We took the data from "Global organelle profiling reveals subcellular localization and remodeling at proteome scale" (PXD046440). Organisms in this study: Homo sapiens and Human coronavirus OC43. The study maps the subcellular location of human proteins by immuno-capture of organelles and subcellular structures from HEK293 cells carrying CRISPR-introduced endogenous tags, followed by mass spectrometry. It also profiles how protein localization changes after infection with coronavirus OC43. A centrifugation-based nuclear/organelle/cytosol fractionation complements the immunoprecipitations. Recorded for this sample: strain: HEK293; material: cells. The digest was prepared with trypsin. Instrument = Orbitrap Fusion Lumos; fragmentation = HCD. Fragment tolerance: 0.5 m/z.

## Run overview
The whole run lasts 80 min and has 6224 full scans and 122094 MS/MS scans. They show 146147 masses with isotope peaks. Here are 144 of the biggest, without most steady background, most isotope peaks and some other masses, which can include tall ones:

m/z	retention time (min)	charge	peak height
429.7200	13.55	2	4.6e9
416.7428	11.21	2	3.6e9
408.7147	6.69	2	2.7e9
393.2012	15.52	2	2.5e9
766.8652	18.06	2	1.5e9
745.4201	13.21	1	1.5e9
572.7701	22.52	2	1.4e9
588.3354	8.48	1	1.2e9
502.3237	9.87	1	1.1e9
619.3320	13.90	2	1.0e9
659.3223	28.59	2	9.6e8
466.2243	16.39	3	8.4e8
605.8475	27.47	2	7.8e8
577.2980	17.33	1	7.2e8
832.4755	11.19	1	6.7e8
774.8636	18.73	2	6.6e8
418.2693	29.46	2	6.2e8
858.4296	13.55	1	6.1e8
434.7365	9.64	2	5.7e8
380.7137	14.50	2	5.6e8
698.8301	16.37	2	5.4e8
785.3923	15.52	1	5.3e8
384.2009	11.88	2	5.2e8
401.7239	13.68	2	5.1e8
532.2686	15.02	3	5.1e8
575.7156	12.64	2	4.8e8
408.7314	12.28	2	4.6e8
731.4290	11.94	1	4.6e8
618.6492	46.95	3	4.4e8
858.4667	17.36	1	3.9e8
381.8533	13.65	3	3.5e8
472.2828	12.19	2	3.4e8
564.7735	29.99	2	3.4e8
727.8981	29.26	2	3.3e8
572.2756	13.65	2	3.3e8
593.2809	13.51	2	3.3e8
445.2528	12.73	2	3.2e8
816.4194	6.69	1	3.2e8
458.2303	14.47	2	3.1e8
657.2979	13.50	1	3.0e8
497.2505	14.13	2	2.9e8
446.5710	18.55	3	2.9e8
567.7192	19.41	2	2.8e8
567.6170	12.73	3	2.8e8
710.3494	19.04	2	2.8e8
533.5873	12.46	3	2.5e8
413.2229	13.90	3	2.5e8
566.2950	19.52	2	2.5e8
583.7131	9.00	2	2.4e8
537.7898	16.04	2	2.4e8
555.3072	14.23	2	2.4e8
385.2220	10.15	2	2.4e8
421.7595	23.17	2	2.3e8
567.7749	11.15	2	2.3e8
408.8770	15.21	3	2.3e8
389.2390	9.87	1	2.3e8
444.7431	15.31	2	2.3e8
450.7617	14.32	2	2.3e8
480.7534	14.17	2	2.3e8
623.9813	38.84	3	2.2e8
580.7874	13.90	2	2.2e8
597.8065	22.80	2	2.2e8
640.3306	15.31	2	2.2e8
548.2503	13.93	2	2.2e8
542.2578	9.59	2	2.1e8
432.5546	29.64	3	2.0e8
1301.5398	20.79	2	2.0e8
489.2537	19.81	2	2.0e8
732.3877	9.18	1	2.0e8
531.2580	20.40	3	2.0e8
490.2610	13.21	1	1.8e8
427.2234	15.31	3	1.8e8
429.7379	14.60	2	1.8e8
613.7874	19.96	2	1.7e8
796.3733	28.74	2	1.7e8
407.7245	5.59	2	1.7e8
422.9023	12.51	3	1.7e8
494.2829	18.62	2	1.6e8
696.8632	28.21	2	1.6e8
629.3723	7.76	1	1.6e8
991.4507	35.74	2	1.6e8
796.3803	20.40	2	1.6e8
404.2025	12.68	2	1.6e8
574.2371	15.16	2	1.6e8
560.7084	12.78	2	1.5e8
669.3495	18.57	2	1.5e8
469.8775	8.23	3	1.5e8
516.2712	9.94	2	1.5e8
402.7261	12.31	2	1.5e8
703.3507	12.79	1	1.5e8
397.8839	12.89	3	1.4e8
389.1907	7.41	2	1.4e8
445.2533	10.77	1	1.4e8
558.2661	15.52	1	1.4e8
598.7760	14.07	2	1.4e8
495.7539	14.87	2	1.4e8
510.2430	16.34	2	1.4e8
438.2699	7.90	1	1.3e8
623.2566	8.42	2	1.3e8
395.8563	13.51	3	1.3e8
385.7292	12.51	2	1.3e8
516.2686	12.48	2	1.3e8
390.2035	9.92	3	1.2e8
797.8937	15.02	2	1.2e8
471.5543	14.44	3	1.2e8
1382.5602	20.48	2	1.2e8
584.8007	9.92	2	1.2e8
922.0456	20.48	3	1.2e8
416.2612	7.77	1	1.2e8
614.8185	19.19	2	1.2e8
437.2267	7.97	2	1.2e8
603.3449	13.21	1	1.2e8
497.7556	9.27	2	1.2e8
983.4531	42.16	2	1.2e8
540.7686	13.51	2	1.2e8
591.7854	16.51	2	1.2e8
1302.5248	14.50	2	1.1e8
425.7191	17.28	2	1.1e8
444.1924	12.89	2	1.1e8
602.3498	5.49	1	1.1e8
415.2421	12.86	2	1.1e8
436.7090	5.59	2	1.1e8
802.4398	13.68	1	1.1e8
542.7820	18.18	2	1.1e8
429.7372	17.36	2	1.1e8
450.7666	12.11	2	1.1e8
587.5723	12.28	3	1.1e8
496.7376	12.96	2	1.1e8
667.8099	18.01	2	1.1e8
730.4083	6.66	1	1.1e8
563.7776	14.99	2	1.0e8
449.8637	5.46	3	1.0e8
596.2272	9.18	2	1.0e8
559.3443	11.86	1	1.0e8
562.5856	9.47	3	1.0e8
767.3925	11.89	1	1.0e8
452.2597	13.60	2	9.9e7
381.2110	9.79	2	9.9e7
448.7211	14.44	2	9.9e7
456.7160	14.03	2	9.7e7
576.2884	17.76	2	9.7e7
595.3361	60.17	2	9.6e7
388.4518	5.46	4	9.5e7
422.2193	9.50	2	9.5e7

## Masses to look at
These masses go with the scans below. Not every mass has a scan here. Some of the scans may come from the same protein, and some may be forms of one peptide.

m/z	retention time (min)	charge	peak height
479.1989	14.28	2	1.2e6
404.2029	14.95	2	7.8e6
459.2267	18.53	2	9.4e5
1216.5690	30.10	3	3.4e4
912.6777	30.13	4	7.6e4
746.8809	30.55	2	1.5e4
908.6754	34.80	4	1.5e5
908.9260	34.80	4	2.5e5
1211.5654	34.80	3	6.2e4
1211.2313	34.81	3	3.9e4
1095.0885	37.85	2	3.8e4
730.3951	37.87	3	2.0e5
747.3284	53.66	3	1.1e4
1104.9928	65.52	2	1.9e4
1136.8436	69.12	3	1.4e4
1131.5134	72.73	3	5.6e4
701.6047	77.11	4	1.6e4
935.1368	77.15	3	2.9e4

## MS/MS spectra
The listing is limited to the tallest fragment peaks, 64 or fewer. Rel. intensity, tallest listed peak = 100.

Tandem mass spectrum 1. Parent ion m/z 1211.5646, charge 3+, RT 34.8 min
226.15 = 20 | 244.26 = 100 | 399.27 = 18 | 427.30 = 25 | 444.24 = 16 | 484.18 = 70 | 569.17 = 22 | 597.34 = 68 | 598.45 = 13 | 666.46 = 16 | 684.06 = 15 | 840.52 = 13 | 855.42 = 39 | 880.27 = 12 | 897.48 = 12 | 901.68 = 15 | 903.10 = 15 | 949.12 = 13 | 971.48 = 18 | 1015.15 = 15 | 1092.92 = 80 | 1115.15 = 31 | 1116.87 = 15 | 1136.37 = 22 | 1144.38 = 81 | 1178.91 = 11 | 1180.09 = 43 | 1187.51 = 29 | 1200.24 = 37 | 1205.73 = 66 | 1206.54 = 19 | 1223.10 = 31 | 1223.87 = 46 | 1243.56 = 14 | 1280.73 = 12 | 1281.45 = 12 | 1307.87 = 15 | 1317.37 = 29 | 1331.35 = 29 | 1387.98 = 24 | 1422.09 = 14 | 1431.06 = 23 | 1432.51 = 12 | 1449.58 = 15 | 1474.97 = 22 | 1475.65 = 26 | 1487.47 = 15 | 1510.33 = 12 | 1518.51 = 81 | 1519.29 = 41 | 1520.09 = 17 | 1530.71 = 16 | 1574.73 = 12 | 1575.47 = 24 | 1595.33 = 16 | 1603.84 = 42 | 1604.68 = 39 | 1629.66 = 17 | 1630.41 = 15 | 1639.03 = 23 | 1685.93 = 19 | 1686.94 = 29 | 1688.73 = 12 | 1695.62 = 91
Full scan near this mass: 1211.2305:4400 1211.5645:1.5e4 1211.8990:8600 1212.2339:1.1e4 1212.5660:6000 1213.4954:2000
Top hit: SDSHGLSSSLTDSSSPGVGASC[Carbamidomethyl]RPSSQ[Deamidated]PIMSQSLPK - 50%; or SDSHGLSSSLTDSSSPGVGASC[Carbamidomethyl]RPSSQPIMSQ[Deamidated]SLPK - 20%; or SDSHGLSSSLTDSSSPGVGASC[Carbamidomethyl]RPSSQPIMSQSLPK isolated at M+1 - 10%
Assigned peaks (best match): 244.26: y_2 | 1695.62: b_34^2+ | 1144.38: y_34^3+ | 1518.51: y_30^2+ | 1092.92: y_21^2+ or b_33^3+ | 484.18: b_5 | 597.34: b_6 | 1205.73: precursor-H2O^3+ | 1223.87: y_24^2+ | 1180.09: y_23^2+ | 1603.84: y_32^2+ | 1200.24: b_25-H2O^2+ | 1317.37: b_27^2+ | 1187.51: b_12 | 1475.65: y_29^2+ | 427.30: b_4 or y_4-NH3 | 1575.47: y_31^2+ | 1639.03: b_33^2+ | 226.15: y_2-H2O | 399.27: a_4 | 971.48: b_10 | 444.24: y_4 | 666.46: b_7-H2O | 1116.87: b_23^2+ | 1243.56: b_26-H2O^2+ | 1422.09: b_29^2+ | 840.52: b_9-H2O | 598.45: b_6 isotope | 1281.45: y_25^2+ | 880.27: b_19^2+

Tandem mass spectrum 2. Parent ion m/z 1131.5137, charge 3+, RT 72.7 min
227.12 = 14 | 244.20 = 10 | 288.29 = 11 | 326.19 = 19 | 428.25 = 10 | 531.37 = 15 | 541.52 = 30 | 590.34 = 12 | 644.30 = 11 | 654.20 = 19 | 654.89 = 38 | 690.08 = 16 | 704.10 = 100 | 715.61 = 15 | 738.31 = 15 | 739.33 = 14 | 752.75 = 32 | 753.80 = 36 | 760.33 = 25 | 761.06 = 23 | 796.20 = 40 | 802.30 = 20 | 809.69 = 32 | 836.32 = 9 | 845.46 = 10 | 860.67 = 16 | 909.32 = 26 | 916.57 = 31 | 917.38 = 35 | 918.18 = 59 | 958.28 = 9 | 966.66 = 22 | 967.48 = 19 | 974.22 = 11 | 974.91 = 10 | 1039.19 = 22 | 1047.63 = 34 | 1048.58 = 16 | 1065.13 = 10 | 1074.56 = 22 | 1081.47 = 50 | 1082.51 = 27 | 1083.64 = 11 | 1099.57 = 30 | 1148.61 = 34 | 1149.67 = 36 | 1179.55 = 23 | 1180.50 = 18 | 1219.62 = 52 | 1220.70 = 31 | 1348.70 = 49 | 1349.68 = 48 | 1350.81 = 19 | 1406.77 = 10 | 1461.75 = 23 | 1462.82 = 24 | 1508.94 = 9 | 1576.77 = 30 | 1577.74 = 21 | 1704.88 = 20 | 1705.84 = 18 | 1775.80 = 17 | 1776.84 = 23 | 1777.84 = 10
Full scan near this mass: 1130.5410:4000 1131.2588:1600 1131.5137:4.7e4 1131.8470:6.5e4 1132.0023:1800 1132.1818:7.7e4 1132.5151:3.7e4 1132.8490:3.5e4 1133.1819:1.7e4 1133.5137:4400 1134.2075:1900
Top hit: S[Phospho]FNNHRPMDPEVIAQDIEATMNSALNELR - 95%
Assigned peaks: 704.10: b_12-H3PO4^2+ | 1219.62: y_11 | 1081.47: b_9-H3PO4 | 1348.70: y_12 | 1349.68: y_12 isotope | 796.20: b_14-H3PO4^2+ | 917.38: b_24^3+ or b_16-H3PO4^2+ | 1047.63: y_9 | 1148.61: y_10 | 752.75: b_12^2+ | 809.69: b_13^2+ | 1220.70: y_11 isotope | 916.57: y_8 | 541.52: b_9-H3PO4^2+ | 1576.77: y_14 | 1082.51: b_9-H3PO4 isotope | 909.32: b_15^2+ | 760.33: b_13-H3PO4^2+ | 1462.82: y_13 isotope | 1179.55: b_9 | 1776.84: y_16 isotope | 1461.75: y_13 | 966.66: b_16^2+ | 1577.74: y_14 isotope | 1704.88: y_15 | 654.20: b_11-H3PO4^2+ | 1705.84: y_15 isotope | 1180.50: b_9 isotope | 1775.80: y_16 | 1048.58: y_9 isotope | 738.31: b_6-H3PO4 | 531.37: y_4 | 288.29: y_2 | 644.30: y_5 | 974.22: b_17-H3PO4^2+ | 836.32: b_6

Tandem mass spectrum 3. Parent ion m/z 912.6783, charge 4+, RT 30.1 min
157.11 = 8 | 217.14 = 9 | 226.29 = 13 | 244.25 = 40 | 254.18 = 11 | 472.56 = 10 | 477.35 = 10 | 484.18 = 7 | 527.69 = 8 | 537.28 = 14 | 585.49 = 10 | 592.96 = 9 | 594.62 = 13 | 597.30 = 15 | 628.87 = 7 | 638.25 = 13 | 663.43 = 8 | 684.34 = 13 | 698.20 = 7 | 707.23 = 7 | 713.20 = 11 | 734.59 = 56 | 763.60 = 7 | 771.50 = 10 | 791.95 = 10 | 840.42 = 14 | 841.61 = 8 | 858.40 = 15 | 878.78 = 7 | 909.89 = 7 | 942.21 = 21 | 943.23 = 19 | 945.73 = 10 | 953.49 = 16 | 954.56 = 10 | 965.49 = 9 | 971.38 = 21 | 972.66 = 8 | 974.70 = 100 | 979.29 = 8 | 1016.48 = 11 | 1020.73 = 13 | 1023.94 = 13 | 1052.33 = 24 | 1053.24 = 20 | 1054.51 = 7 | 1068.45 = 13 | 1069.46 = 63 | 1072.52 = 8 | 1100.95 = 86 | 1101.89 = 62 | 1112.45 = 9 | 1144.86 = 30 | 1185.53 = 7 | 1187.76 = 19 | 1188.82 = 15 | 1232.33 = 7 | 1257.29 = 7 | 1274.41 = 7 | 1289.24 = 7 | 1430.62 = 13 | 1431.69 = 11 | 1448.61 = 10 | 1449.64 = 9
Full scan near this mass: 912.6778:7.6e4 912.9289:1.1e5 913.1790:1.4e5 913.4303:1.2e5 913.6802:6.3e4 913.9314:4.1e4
Top hit: SDSHGLSSSLTDSSSPGVGASC[Carbamidomethyl]RPSSQPIM[Oxidation]SQSLPK - 99%
Assigned peaks: 1100.95: y_21^2+ | 244.25: y_2 | 1052.33: y_20^2+ | 971.38: b_10 | 953.49: b_10-H2O | 597.30: b_6 | 858.40: b_9 | 840.42: b_9-H2O | 594.62: b_12^2+ | 226.29: y_2-H2O | 1023.94: y_19^2+ | 684.34: b_7 | 1016.48: y_9 | 954.56: b_10-H2O isotope | 1448.61: b_15 | 945.73: y_17^2+ | 771.50: b_8 | 1449.64: b_15 isotope | 841.61: b_9-H2O isotope | 1072.52: b_11 | 909.89: y_16^2+ | 1054.51: b_11-H2O | 484.18: b_5 | 1274.41: b_13

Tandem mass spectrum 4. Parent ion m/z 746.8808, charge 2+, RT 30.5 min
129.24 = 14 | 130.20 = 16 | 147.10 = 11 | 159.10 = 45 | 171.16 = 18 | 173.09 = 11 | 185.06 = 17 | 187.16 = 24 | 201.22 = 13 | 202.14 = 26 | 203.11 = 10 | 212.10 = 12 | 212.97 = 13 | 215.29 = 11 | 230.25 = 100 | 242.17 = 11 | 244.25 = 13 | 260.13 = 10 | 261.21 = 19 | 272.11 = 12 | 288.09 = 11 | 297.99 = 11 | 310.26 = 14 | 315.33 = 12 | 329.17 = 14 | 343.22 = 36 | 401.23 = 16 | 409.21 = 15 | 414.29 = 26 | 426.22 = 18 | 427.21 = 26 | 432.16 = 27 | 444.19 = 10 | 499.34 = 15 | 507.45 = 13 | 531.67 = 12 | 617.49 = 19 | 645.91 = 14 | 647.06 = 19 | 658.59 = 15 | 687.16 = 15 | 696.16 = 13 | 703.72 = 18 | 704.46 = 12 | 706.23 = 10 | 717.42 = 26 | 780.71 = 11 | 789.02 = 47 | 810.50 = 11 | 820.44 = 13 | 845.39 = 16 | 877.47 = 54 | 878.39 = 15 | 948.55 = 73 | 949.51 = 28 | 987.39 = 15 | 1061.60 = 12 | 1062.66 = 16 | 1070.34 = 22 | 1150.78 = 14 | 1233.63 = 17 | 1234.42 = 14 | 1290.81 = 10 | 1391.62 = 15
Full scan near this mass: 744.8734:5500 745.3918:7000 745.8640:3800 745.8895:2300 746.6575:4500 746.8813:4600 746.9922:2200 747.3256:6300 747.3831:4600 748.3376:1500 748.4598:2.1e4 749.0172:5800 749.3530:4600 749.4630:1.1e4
Top hit: STAGDIAC[Carbamidomethyl]AFRPVK - 99%
Assigned peaks: 948.55: y_8 | 877.47: y_7 | 343.22: y_3 | 949.51: y_8 isotope | 432.16: b_5 | 717.42: y_6 | 617.49: y_11^2+ | 171.16: b_2-H2O | 1233.63: y_11 | 878.39: y_7 isotope | 499.34: y_4 | 1061.60: y_9 | 242.17: b_3-H2O | 147.10: y_1 | 260.13: b_3

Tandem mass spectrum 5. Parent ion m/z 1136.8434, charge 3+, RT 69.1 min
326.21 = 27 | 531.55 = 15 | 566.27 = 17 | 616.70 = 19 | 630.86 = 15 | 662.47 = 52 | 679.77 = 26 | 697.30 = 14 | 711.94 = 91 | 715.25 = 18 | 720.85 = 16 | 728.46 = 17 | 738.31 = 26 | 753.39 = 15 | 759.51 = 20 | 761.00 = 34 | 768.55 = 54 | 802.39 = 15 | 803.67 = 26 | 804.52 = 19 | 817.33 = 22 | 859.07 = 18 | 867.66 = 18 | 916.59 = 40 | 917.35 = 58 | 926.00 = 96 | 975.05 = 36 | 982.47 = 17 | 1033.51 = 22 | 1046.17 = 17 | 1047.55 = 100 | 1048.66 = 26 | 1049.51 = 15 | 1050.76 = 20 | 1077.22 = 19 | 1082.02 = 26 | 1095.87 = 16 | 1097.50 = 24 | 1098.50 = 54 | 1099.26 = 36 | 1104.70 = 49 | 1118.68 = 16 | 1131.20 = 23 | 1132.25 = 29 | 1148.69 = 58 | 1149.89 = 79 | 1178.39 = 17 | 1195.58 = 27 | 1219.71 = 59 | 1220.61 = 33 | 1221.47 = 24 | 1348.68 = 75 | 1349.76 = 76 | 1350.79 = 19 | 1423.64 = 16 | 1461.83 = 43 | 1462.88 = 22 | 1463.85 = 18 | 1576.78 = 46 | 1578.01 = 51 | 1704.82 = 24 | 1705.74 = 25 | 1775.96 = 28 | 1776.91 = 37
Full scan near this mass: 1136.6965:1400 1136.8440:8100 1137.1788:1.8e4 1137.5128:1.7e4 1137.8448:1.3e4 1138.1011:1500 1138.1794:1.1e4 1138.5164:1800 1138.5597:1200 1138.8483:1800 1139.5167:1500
Compared with scan 2, this peptide measures about 15.99 Da heavier. Shared peaks include that scan's y_8, y_9, y_10, y_11, y_12, y_13, y_14 and y_16. Moved by the same mass, divided by the ion's charge: scan 2's b_9 to 1195.58, b_12^2+ to 761.00, b_13^2+ to 817.33, b_15^2+ to 917.35.
Top hit: S[Phospho]FNNHRPM[Oxidation]DPEVIAQDIEATMNSALNELR - 90%
Assigned peaks: 1047.55: y_9 | 1349.76: y_12 isotope | 1348.68: y_12 | 1219.71: y_11 | 917.35: b_15^2+ | 1148.69: y_10 | 768.55: b_13-H3PO4^2+ | 662.47: b_11-H3PO4^2+ | 1576.78: y_14 | 1461.83: y_13 | 916.59: y_8 | 1776.91: y_16 isotope | 761.00: b_12^2+ | 1220.61: y_11 isotope | 1775.96: y_16 | 1195.58: b_9 | 1048.66: y_9 isotope | 1082.02: b_19-H3PO4^2+ | 1097.50: b_9-H3PO4 | 1704.82: b_14 or y_15 | 817.33: b_13^2+ | 1462.88: y_13 isotope | 982.47: b_8-H3PO4 | 1095.87: b_18^2+ | 802.39: y_7

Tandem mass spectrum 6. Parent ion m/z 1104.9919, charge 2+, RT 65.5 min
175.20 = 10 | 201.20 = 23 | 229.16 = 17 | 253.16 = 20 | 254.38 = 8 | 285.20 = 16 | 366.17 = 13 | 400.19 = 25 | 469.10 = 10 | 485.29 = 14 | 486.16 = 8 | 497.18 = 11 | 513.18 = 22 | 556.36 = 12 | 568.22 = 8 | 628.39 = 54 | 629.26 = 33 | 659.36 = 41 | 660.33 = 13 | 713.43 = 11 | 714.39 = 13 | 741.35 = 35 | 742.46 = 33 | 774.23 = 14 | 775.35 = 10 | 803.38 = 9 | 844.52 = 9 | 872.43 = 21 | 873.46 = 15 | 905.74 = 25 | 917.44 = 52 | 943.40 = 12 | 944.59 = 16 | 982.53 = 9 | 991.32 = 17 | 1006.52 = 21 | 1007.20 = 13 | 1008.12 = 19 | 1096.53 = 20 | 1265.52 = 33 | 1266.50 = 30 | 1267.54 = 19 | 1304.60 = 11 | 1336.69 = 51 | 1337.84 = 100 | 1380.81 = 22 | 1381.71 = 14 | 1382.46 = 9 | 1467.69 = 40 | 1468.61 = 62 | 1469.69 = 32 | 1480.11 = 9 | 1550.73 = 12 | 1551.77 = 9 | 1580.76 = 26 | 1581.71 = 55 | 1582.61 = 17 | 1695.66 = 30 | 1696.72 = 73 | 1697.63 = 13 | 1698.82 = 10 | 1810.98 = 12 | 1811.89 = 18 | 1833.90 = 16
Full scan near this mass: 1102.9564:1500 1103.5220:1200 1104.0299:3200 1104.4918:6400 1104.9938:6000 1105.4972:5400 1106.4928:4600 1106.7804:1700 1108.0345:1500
Top hit: DIFHDLMAC[Carbamidomethyl]VTMDNLQ[Deamidated]ER - 15%; or DIFHDLMAC[Carbamidomethyl]VTMDNLQER isolated at M+1 - 10%
Assigned peaks (best match): 1696.72: y_14 | 1468.61: y_12 | 1581.71: y_13 | 628.39: b_5 | 917.44: y_15^2+ | 741.35: b_6 | 1469.69: y_12 isotope | 1266.50: y_10 | 201.20: a_2 | 513.18: b_4 | 872.43: b_7 | 1267.54: y_10 isotope | 229.16: b_2 | 1582.61: y_13 isotope | 1833.90: y_15 | 873.46: b_7 isotope | 485.29: a_4 | 660.33: y_5 | 1697.63: y_14 isotope | 943.40: b_8 | 713.43: a_6 | 175.20: y_1 | 775.35: y_6

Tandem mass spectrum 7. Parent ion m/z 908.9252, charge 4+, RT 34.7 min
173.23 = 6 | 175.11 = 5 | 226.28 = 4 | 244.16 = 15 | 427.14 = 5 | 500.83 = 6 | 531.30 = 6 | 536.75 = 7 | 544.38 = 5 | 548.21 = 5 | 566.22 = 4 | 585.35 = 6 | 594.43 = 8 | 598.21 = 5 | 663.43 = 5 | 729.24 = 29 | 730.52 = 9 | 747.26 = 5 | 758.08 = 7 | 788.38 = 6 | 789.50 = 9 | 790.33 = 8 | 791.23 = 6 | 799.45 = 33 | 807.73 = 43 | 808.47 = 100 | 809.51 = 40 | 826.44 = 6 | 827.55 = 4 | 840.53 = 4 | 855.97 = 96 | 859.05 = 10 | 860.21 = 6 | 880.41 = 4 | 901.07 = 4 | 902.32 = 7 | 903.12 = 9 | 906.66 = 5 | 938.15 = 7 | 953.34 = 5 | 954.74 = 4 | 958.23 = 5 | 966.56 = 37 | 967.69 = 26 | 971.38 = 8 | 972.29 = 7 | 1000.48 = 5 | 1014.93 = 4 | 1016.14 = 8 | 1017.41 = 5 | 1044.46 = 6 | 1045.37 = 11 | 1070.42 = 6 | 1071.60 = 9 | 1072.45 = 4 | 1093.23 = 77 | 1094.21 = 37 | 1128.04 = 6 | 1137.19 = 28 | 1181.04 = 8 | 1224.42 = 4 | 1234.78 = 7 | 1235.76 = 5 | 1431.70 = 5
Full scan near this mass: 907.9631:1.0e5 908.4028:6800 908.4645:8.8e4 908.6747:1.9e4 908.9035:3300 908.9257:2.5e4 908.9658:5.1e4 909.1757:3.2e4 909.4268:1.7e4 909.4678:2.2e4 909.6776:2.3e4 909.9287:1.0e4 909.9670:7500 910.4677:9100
Compared with scan 3, this peptide measures about 15.01 Da lighter. The peaks in common include scan 3's b_10, b_12^2+ and y_2. Shifted by that mass, divided by the ion's charge: scan 3's y_17^2+ to 938.15, y_19^2+ to 1016.14, y_21^2+ to 1093.23.
Top hit: SDSHGLSSSLTDSSSPGVGASC[Carbamidomethyl]RPSSQ[Deamidated]PIMSQSLPK - 75%
Assigned peaks: 1093.23: y_21^2+ | 966.56: y_18^2+ | 729.24: y_21^3+ | 244.16: y_2 | 859.05: y_15^2+ | 971.38: b_10 | 1016.14: y_19^2+ | 594.43: b_12^2+ | 536.75: b_11^2+ | 938.15: y_17^2+ | 500.83: y_9^2+ | 953.34: b_10-H2O | 1431.70: y_28^2+ | 427.14: b_4 | 175.11: a_2 | 1000.48: y_9

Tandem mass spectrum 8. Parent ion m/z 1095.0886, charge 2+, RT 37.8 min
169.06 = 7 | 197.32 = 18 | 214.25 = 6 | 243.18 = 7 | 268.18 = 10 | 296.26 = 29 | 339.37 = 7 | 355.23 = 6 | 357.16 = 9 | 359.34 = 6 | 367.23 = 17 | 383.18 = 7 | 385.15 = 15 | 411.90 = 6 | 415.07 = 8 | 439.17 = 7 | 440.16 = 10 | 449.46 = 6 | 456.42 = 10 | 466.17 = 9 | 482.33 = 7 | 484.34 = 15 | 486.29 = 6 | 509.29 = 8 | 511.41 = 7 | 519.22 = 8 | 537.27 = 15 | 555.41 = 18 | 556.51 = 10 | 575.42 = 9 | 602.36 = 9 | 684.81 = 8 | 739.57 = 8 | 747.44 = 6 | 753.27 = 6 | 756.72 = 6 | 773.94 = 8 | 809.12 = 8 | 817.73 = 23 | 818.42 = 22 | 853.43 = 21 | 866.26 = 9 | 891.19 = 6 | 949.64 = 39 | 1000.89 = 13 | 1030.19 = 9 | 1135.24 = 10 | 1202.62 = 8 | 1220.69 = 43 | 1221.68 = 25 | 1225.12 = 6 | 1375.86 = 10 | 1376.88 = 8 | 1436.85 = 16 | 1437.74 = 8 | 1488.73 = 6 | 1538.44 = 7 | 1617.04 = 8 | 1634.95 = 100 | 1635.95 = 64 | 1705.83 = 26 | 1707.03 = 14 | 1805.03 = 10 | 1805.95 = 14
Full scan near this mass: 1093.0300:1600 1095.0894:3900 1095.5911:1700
Top hit: TSPVVAPTSEPSSPLHTQLLK - 90%
Assigned peaks: 1634.95: y_15 | 1635.95: y_15 isotope | 1220.69: y_11 | 949.64: y_8 | 1705.83: y_16 | 1221.68: y_11 isotope | 853.43: y_16^2+ | 555.41: b_6 | 367.23: b_4-H2O | 1436.85: y_13 | 484.34: b_5 | 385.15: b_4 | 537.27: b_6-H2O | 1707.03: y_16 isotope | 268.18: b_3-H2O | 456.42: a_5 | 1805.03: y_17 | 602.36: y_5 | 466.17: b_5-H2O | 1202.62: y_11-H2O | 739.57: y_6 | 1437.74: y_13 isotope | 809.12: y_15-H2O^2+ | 243.18: y_2-NH3 | 355.23: y_3-H2O

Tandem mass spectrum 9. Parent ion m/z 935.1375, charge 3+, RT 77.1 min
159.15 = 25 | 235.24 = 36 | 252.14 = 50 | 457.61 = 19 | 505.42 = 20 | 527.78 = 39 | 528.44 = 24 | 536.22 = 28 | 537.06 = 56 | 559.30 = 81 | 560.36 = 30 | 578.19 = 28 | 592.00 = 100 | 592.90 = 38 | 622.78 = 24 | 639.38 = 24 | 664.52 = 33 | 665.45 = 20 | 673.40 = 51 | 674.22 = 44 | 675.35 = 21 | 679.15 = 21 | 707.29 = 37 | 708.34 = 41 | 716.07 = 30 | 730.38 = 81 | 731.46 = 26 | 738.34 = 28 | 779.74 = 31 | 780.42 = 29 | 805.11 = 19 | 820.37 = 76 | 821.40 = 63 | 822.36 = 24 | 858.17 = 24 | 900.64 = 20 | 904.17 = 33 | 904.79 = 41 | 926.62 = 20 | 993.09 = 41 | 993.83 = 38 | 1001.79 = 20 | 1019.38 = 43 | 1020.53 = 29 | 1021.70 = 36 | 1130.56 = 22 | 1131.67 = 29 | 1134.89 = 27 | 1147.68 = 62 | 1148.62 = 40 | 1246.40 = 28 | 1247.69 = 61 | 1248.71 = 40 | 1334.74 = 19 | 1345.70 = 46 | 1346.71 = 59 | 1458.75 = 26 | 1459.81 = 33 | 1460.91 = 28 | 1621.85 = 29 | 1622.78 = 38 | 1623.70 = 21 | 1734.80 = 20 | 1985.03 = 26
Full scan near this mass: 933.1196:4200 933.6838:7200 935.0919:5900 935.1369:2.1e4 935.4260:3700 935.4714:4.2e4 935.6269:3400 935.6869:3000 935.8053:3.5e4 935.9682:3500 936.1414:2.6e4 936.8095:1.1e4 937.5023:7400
Top hit: HNGIDGLIPHQYIVVQDTEDGVVER - 99%
Assigned peaks: 592.00: b_11^2+ | 559.30: y_5 | 820.37: b_8 | 1147.68: y_10 | 537.06: b_5 | 673.40: y_12^2+ or b_12^2+ | 252.14: b_2 | 1345.70: y_12 or b_12 | 1019.38: y_9 | 1148.62: y_10 isotope | 527.78: b_10^2+ | 707.29: b_7 | 904.17: y_8 | 664.52: b_12-H2O^2+ or y_12-H2O^2+ | 779.74: b_14^2+ | 560.36: y_5 isotope | 1020.53: y_9 isotope | 1621.85: y_14 | 1246.40: y_11 | 1458.75: y_13 or b_13 | 1130.56: y_10-NH3

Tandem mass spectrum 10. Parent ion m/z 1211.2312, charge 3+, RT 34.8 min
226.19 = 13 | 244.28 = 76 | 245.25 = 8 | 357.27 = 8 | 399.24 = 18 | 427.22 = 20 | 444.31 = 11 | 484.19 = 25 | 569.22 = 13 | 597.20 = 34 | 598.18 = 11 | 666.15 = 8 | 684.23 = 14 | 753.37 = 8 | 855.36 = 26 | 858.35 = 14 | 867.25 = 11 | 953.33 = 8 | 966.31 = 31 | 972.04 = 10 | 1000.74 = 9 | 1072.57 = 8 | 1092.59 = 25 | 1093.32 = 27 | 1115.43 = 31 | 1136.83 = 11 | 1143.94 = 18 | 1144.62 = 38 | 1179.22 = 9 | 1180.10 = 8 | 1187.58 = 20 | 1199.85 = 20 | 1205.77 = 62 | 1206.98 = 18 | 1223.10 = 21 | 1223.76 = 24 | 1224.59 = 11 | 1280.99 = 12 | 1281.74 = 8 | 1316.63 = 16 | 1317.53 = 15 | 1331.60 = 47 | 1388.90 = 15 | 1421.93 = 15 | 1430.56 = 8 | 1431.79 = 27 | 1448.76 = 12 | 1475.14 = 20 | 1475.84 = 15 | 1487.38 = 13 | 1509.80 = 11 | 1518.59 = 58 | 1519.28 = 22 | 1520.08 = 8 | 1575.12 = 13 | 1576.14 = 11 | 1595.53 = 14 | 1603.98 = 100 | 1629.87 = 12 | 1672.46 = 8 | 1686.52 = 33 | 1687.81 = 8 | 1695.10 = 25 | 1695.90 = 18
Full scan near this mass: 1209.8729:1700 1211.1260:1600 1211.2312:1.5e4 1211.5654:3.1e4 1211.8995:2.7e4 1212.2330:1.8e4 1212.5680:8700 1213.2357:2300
Compared with scan 3, the neutral mass is about 16.01 Da lighter. The peaks in common include scan 3's b_5, b_6, b_7, b_9, b_11, b_15 and y_2. Shifted by that mass: scan 3's y_9 to 1000.74.
Top hit: SDSHGLSSSLTDSSSPGVGASC[Carbamidomethyl]RPSSQPIMSQSLPK - 90%
Assigned peaks: 244.28: y_2 | 1518.59: y_30^2+ | 1331.60: y_26^2+ | 597.20: b_6 | 966.31: y_18^2+ | 484.19: b_5 | 1695.10: b_34^2+ | 1092.59: y_21^2+ or b_33^3+ | 1223.10: y_24^2+ | 1475.14: y_29^2+ | 427.22: b_4 | 1187.58: b_12 | 1143.94: y_34^3+ | 399.24: a_4 | 1316.63: b_27^2+ | 1421.93: b_29^2+ | 858.35: b_9 | 684.23: b_7 | 226.19: y_2-H2O | 1487.38: b_30^2+ | 1575.12: y_31^2+ | 1280.99: y_25^2+ | 1448.76: b_15 | 598.18: b_6 isotope | 444.31: y_4 | 1000.74: y_9 | 1072.57: b_11 | 357.27: y_3 | 753.37: b_8-H2O | 1430.56: b_15-H2O

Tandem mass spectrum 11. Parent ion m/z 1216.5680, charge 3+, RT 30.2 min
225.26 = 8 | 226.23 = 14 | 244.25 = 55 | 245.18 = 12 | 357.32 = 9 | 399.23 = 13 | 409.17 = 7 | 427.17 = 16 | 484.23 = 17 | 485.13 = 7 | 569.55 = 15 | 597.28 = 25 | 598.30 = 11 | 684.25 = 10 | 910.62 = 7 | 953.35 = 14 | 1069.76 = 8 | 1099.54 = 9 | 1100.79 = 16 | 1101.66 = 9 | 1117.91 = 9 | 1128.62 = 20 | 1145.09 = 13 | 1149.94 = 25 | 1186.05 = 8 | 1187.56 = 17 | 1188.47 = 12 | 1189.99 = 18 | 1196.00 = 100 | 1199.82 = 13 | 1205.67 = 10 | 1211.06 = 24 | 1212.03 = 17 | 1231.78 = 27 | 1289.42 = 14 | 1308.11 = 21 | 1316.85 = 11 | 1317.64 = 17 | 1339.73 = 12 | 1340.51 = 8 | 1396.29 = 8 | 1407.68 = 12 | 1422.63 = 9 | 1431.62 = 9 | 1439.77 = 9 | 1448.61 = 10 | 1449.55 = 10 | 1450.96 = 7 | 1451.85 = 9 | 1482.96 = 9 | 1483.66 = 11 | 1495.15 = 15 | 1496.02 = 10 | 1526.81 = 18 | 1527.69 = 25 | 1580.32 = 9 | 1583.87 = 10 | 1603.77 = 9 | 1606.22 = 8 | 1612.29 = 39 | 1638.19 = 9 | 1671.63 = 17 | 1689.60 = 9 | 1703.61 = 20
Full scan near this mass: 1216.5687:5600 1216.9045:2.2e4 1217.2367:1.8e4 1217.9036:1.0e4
Same neutral mass as scan 3, in a different charge state and at about the same time. The peaks in common include scan 3's b_5, b_6, b_7, b_15, y_2 and y_21^2+.
Top hit: SDSHGLSSSLTDSSSPGVGASC[Carbamidomethyl]RPSSQPIM[Oxidation]SQSLPK - 90%
Assigned peaks: 244.25: y_2 | 1527.69: b_16-H2O | 597.28: b_6 | 484.23: b_5 | 1187.56: b_12 | 1100.79: y_21^2+ | 427.17: b_4 | 1495.15: b_30^2+ | 226.23: y_2-H2O | 399.23: a_4 | 1188.47: b_12 isotope | 1316.85: b_27^2+ | 598.30: b_6 isotope | 1449.55: b_15 isotope | 1448.61: b_15 | 684.25: b_7 | 357.32: y_3 | 1482.96: y_29^2+ | 485.13: b_5 isotope | 409.17: b_4-H2O

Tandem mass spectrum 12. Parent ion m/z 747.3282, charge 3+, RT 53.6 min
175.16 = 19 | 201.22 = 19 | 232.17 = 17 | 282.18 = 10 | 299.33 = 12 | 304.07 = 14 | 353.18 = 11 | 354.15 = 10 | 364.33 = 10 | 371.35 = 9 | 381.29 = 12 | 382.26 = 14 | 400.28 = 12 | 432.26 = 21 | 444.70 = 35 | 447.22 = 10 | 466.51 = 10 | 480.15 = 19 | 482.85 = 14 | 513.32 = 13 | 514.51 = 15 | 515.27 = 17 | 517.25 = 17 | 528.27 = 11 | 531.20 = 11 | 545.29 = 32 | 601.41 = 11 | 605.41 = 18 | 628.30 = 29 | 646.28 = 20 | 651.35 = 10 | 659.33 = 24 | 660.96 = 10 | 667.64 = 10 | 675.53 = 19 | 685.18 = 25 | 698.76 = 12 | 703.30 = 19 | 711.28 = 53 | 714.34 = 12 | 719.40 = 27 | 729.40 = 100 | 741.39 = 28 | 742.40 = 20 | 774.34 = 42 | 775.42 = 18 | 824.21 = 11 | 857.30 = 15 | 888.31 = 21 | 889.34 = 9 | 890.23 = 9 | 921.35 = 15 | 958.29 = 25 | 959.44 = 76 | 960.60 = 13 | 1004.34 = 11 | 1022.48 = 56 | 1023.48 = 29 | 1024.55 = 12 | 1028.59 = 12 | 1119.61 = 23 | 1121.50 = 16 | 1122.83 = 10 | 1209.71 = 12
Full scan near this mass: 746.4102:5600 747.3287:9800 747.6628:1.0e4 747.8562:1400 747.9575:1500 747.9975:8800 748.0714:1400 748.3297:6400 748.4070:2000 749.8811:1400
Top hit: DIFHDLM[Oxidation]AC[Carbamidomethyl]VTM[Oxidation]DNLQER - 99%
Assigned peaks: 959.44: b_8 | 1022.48: y_8 | 774.34: y_6 | 444.70: b_7^2+ | 545.29: y_4 | 628.30: b_5 | 1023.48: y_8 isotope | 741.39: b_6 | 659.33: y_5 | 1119.61: b_9 | 432.26: y_3 | 201.22: a_2 | 175.16: y_1 | 775.42: y_6 isotope | 1121.50: y_9 | 921.35: y_7 | 304.07: y_2 | 513.32: b_4 | 960.60: b_8 isotope | 528.27: y_4-NH3 | 651.35: b_11-H2O^2+ | 371.35: b_6^2+

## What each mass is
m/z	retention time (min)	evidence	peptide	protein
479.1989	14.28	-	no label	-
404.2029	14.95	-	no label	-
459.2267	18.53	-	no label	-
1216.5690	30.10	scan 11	SDSHGLSSSLTDSSSPGVGASC[Carbamidomethyl]RPSSQPIM[Oxidation]SQSLPK	SRGAP2
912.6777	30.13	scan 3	SDSHGLSSSLTDSSSPGVGASC[Carbamidomethyl]RPSSQPIM[Oxidation]SQSLPK	SRGAP2
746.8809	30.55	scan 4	STAGDIAC[Carbamidomethyl]AFRPVK	SRGAP2
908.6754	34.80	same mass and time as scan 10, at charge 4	SDSHGLSSSLTDSSSPGVGASC[Carbamidomethyl]RPSSQPIMSQSLPK	SRGAP2
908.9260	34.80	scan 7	SDSHGLSSSLTDSSSPGVGASC[Carbamidomethyl]RPSSQ[Deamidated]PIMSQSLPK (uncertain)	SRGAP2, if the peptide is right
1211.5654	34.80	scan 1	SDSHGLSSSLTDSSSPGVGASC[Carbamidomethyl]RPSSQ[Deamidated]PIMSQSLPK (uncertain)	SRGAP2, if the peptide is right
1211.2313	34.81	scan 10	SDSHGLSSSLTDSSSPGVGASC[Carbamidomethyl]RPSSQPIMSQSLPK	SRGAP2
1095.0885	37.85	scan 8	TSPVVAPTSEPSSPLHTQLLK	SRGAP2
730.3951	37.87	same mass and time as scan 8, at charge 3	TSPVVAPTSEPSSPLHTQLLK	SRGAP2
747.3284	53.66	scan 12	DIFHDLM[Oxidation]AC[Carbamidomethyl]VTM[Oxidation]DNLQER	SRGAP2
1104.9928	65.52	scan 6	DIFHDLMAC[Carbamidomethyl]VTMDNLQ[Deamidated]ER (only a guess)	SRGAP2, if the peptide is right
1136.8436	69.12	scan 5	S[Phospho]FNNHRPM[Oxidation]DPEVIAQDIEATMNSALNELR	SRGAP2
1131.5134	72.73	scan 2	S[Phospho]FNNHRPMDPEVIAQDIEATMNSALNELR	SRGAP2
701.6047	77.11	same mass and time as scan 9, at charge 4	HNGIDGLIPHQYIVVQDTEDGVVER	SRGAP2
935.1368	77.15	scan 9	HNGIDGLIPHQYIVVQDTEDGVVER	SRGAP2

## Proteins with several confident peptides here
- Scans 2, 3, 4, 5, 8, 9, 10, 11 and 12: 6 peptides of SLIT-ROBO Rho GTPase-activating protein 2 (SRGAP2, O75044). These scans cover residues 580-597, 770-794, 852-887, 930-958, 982-1002 and 1013-1026 of its 1071 residues. Scans 1, 6 and 7 may belong here too.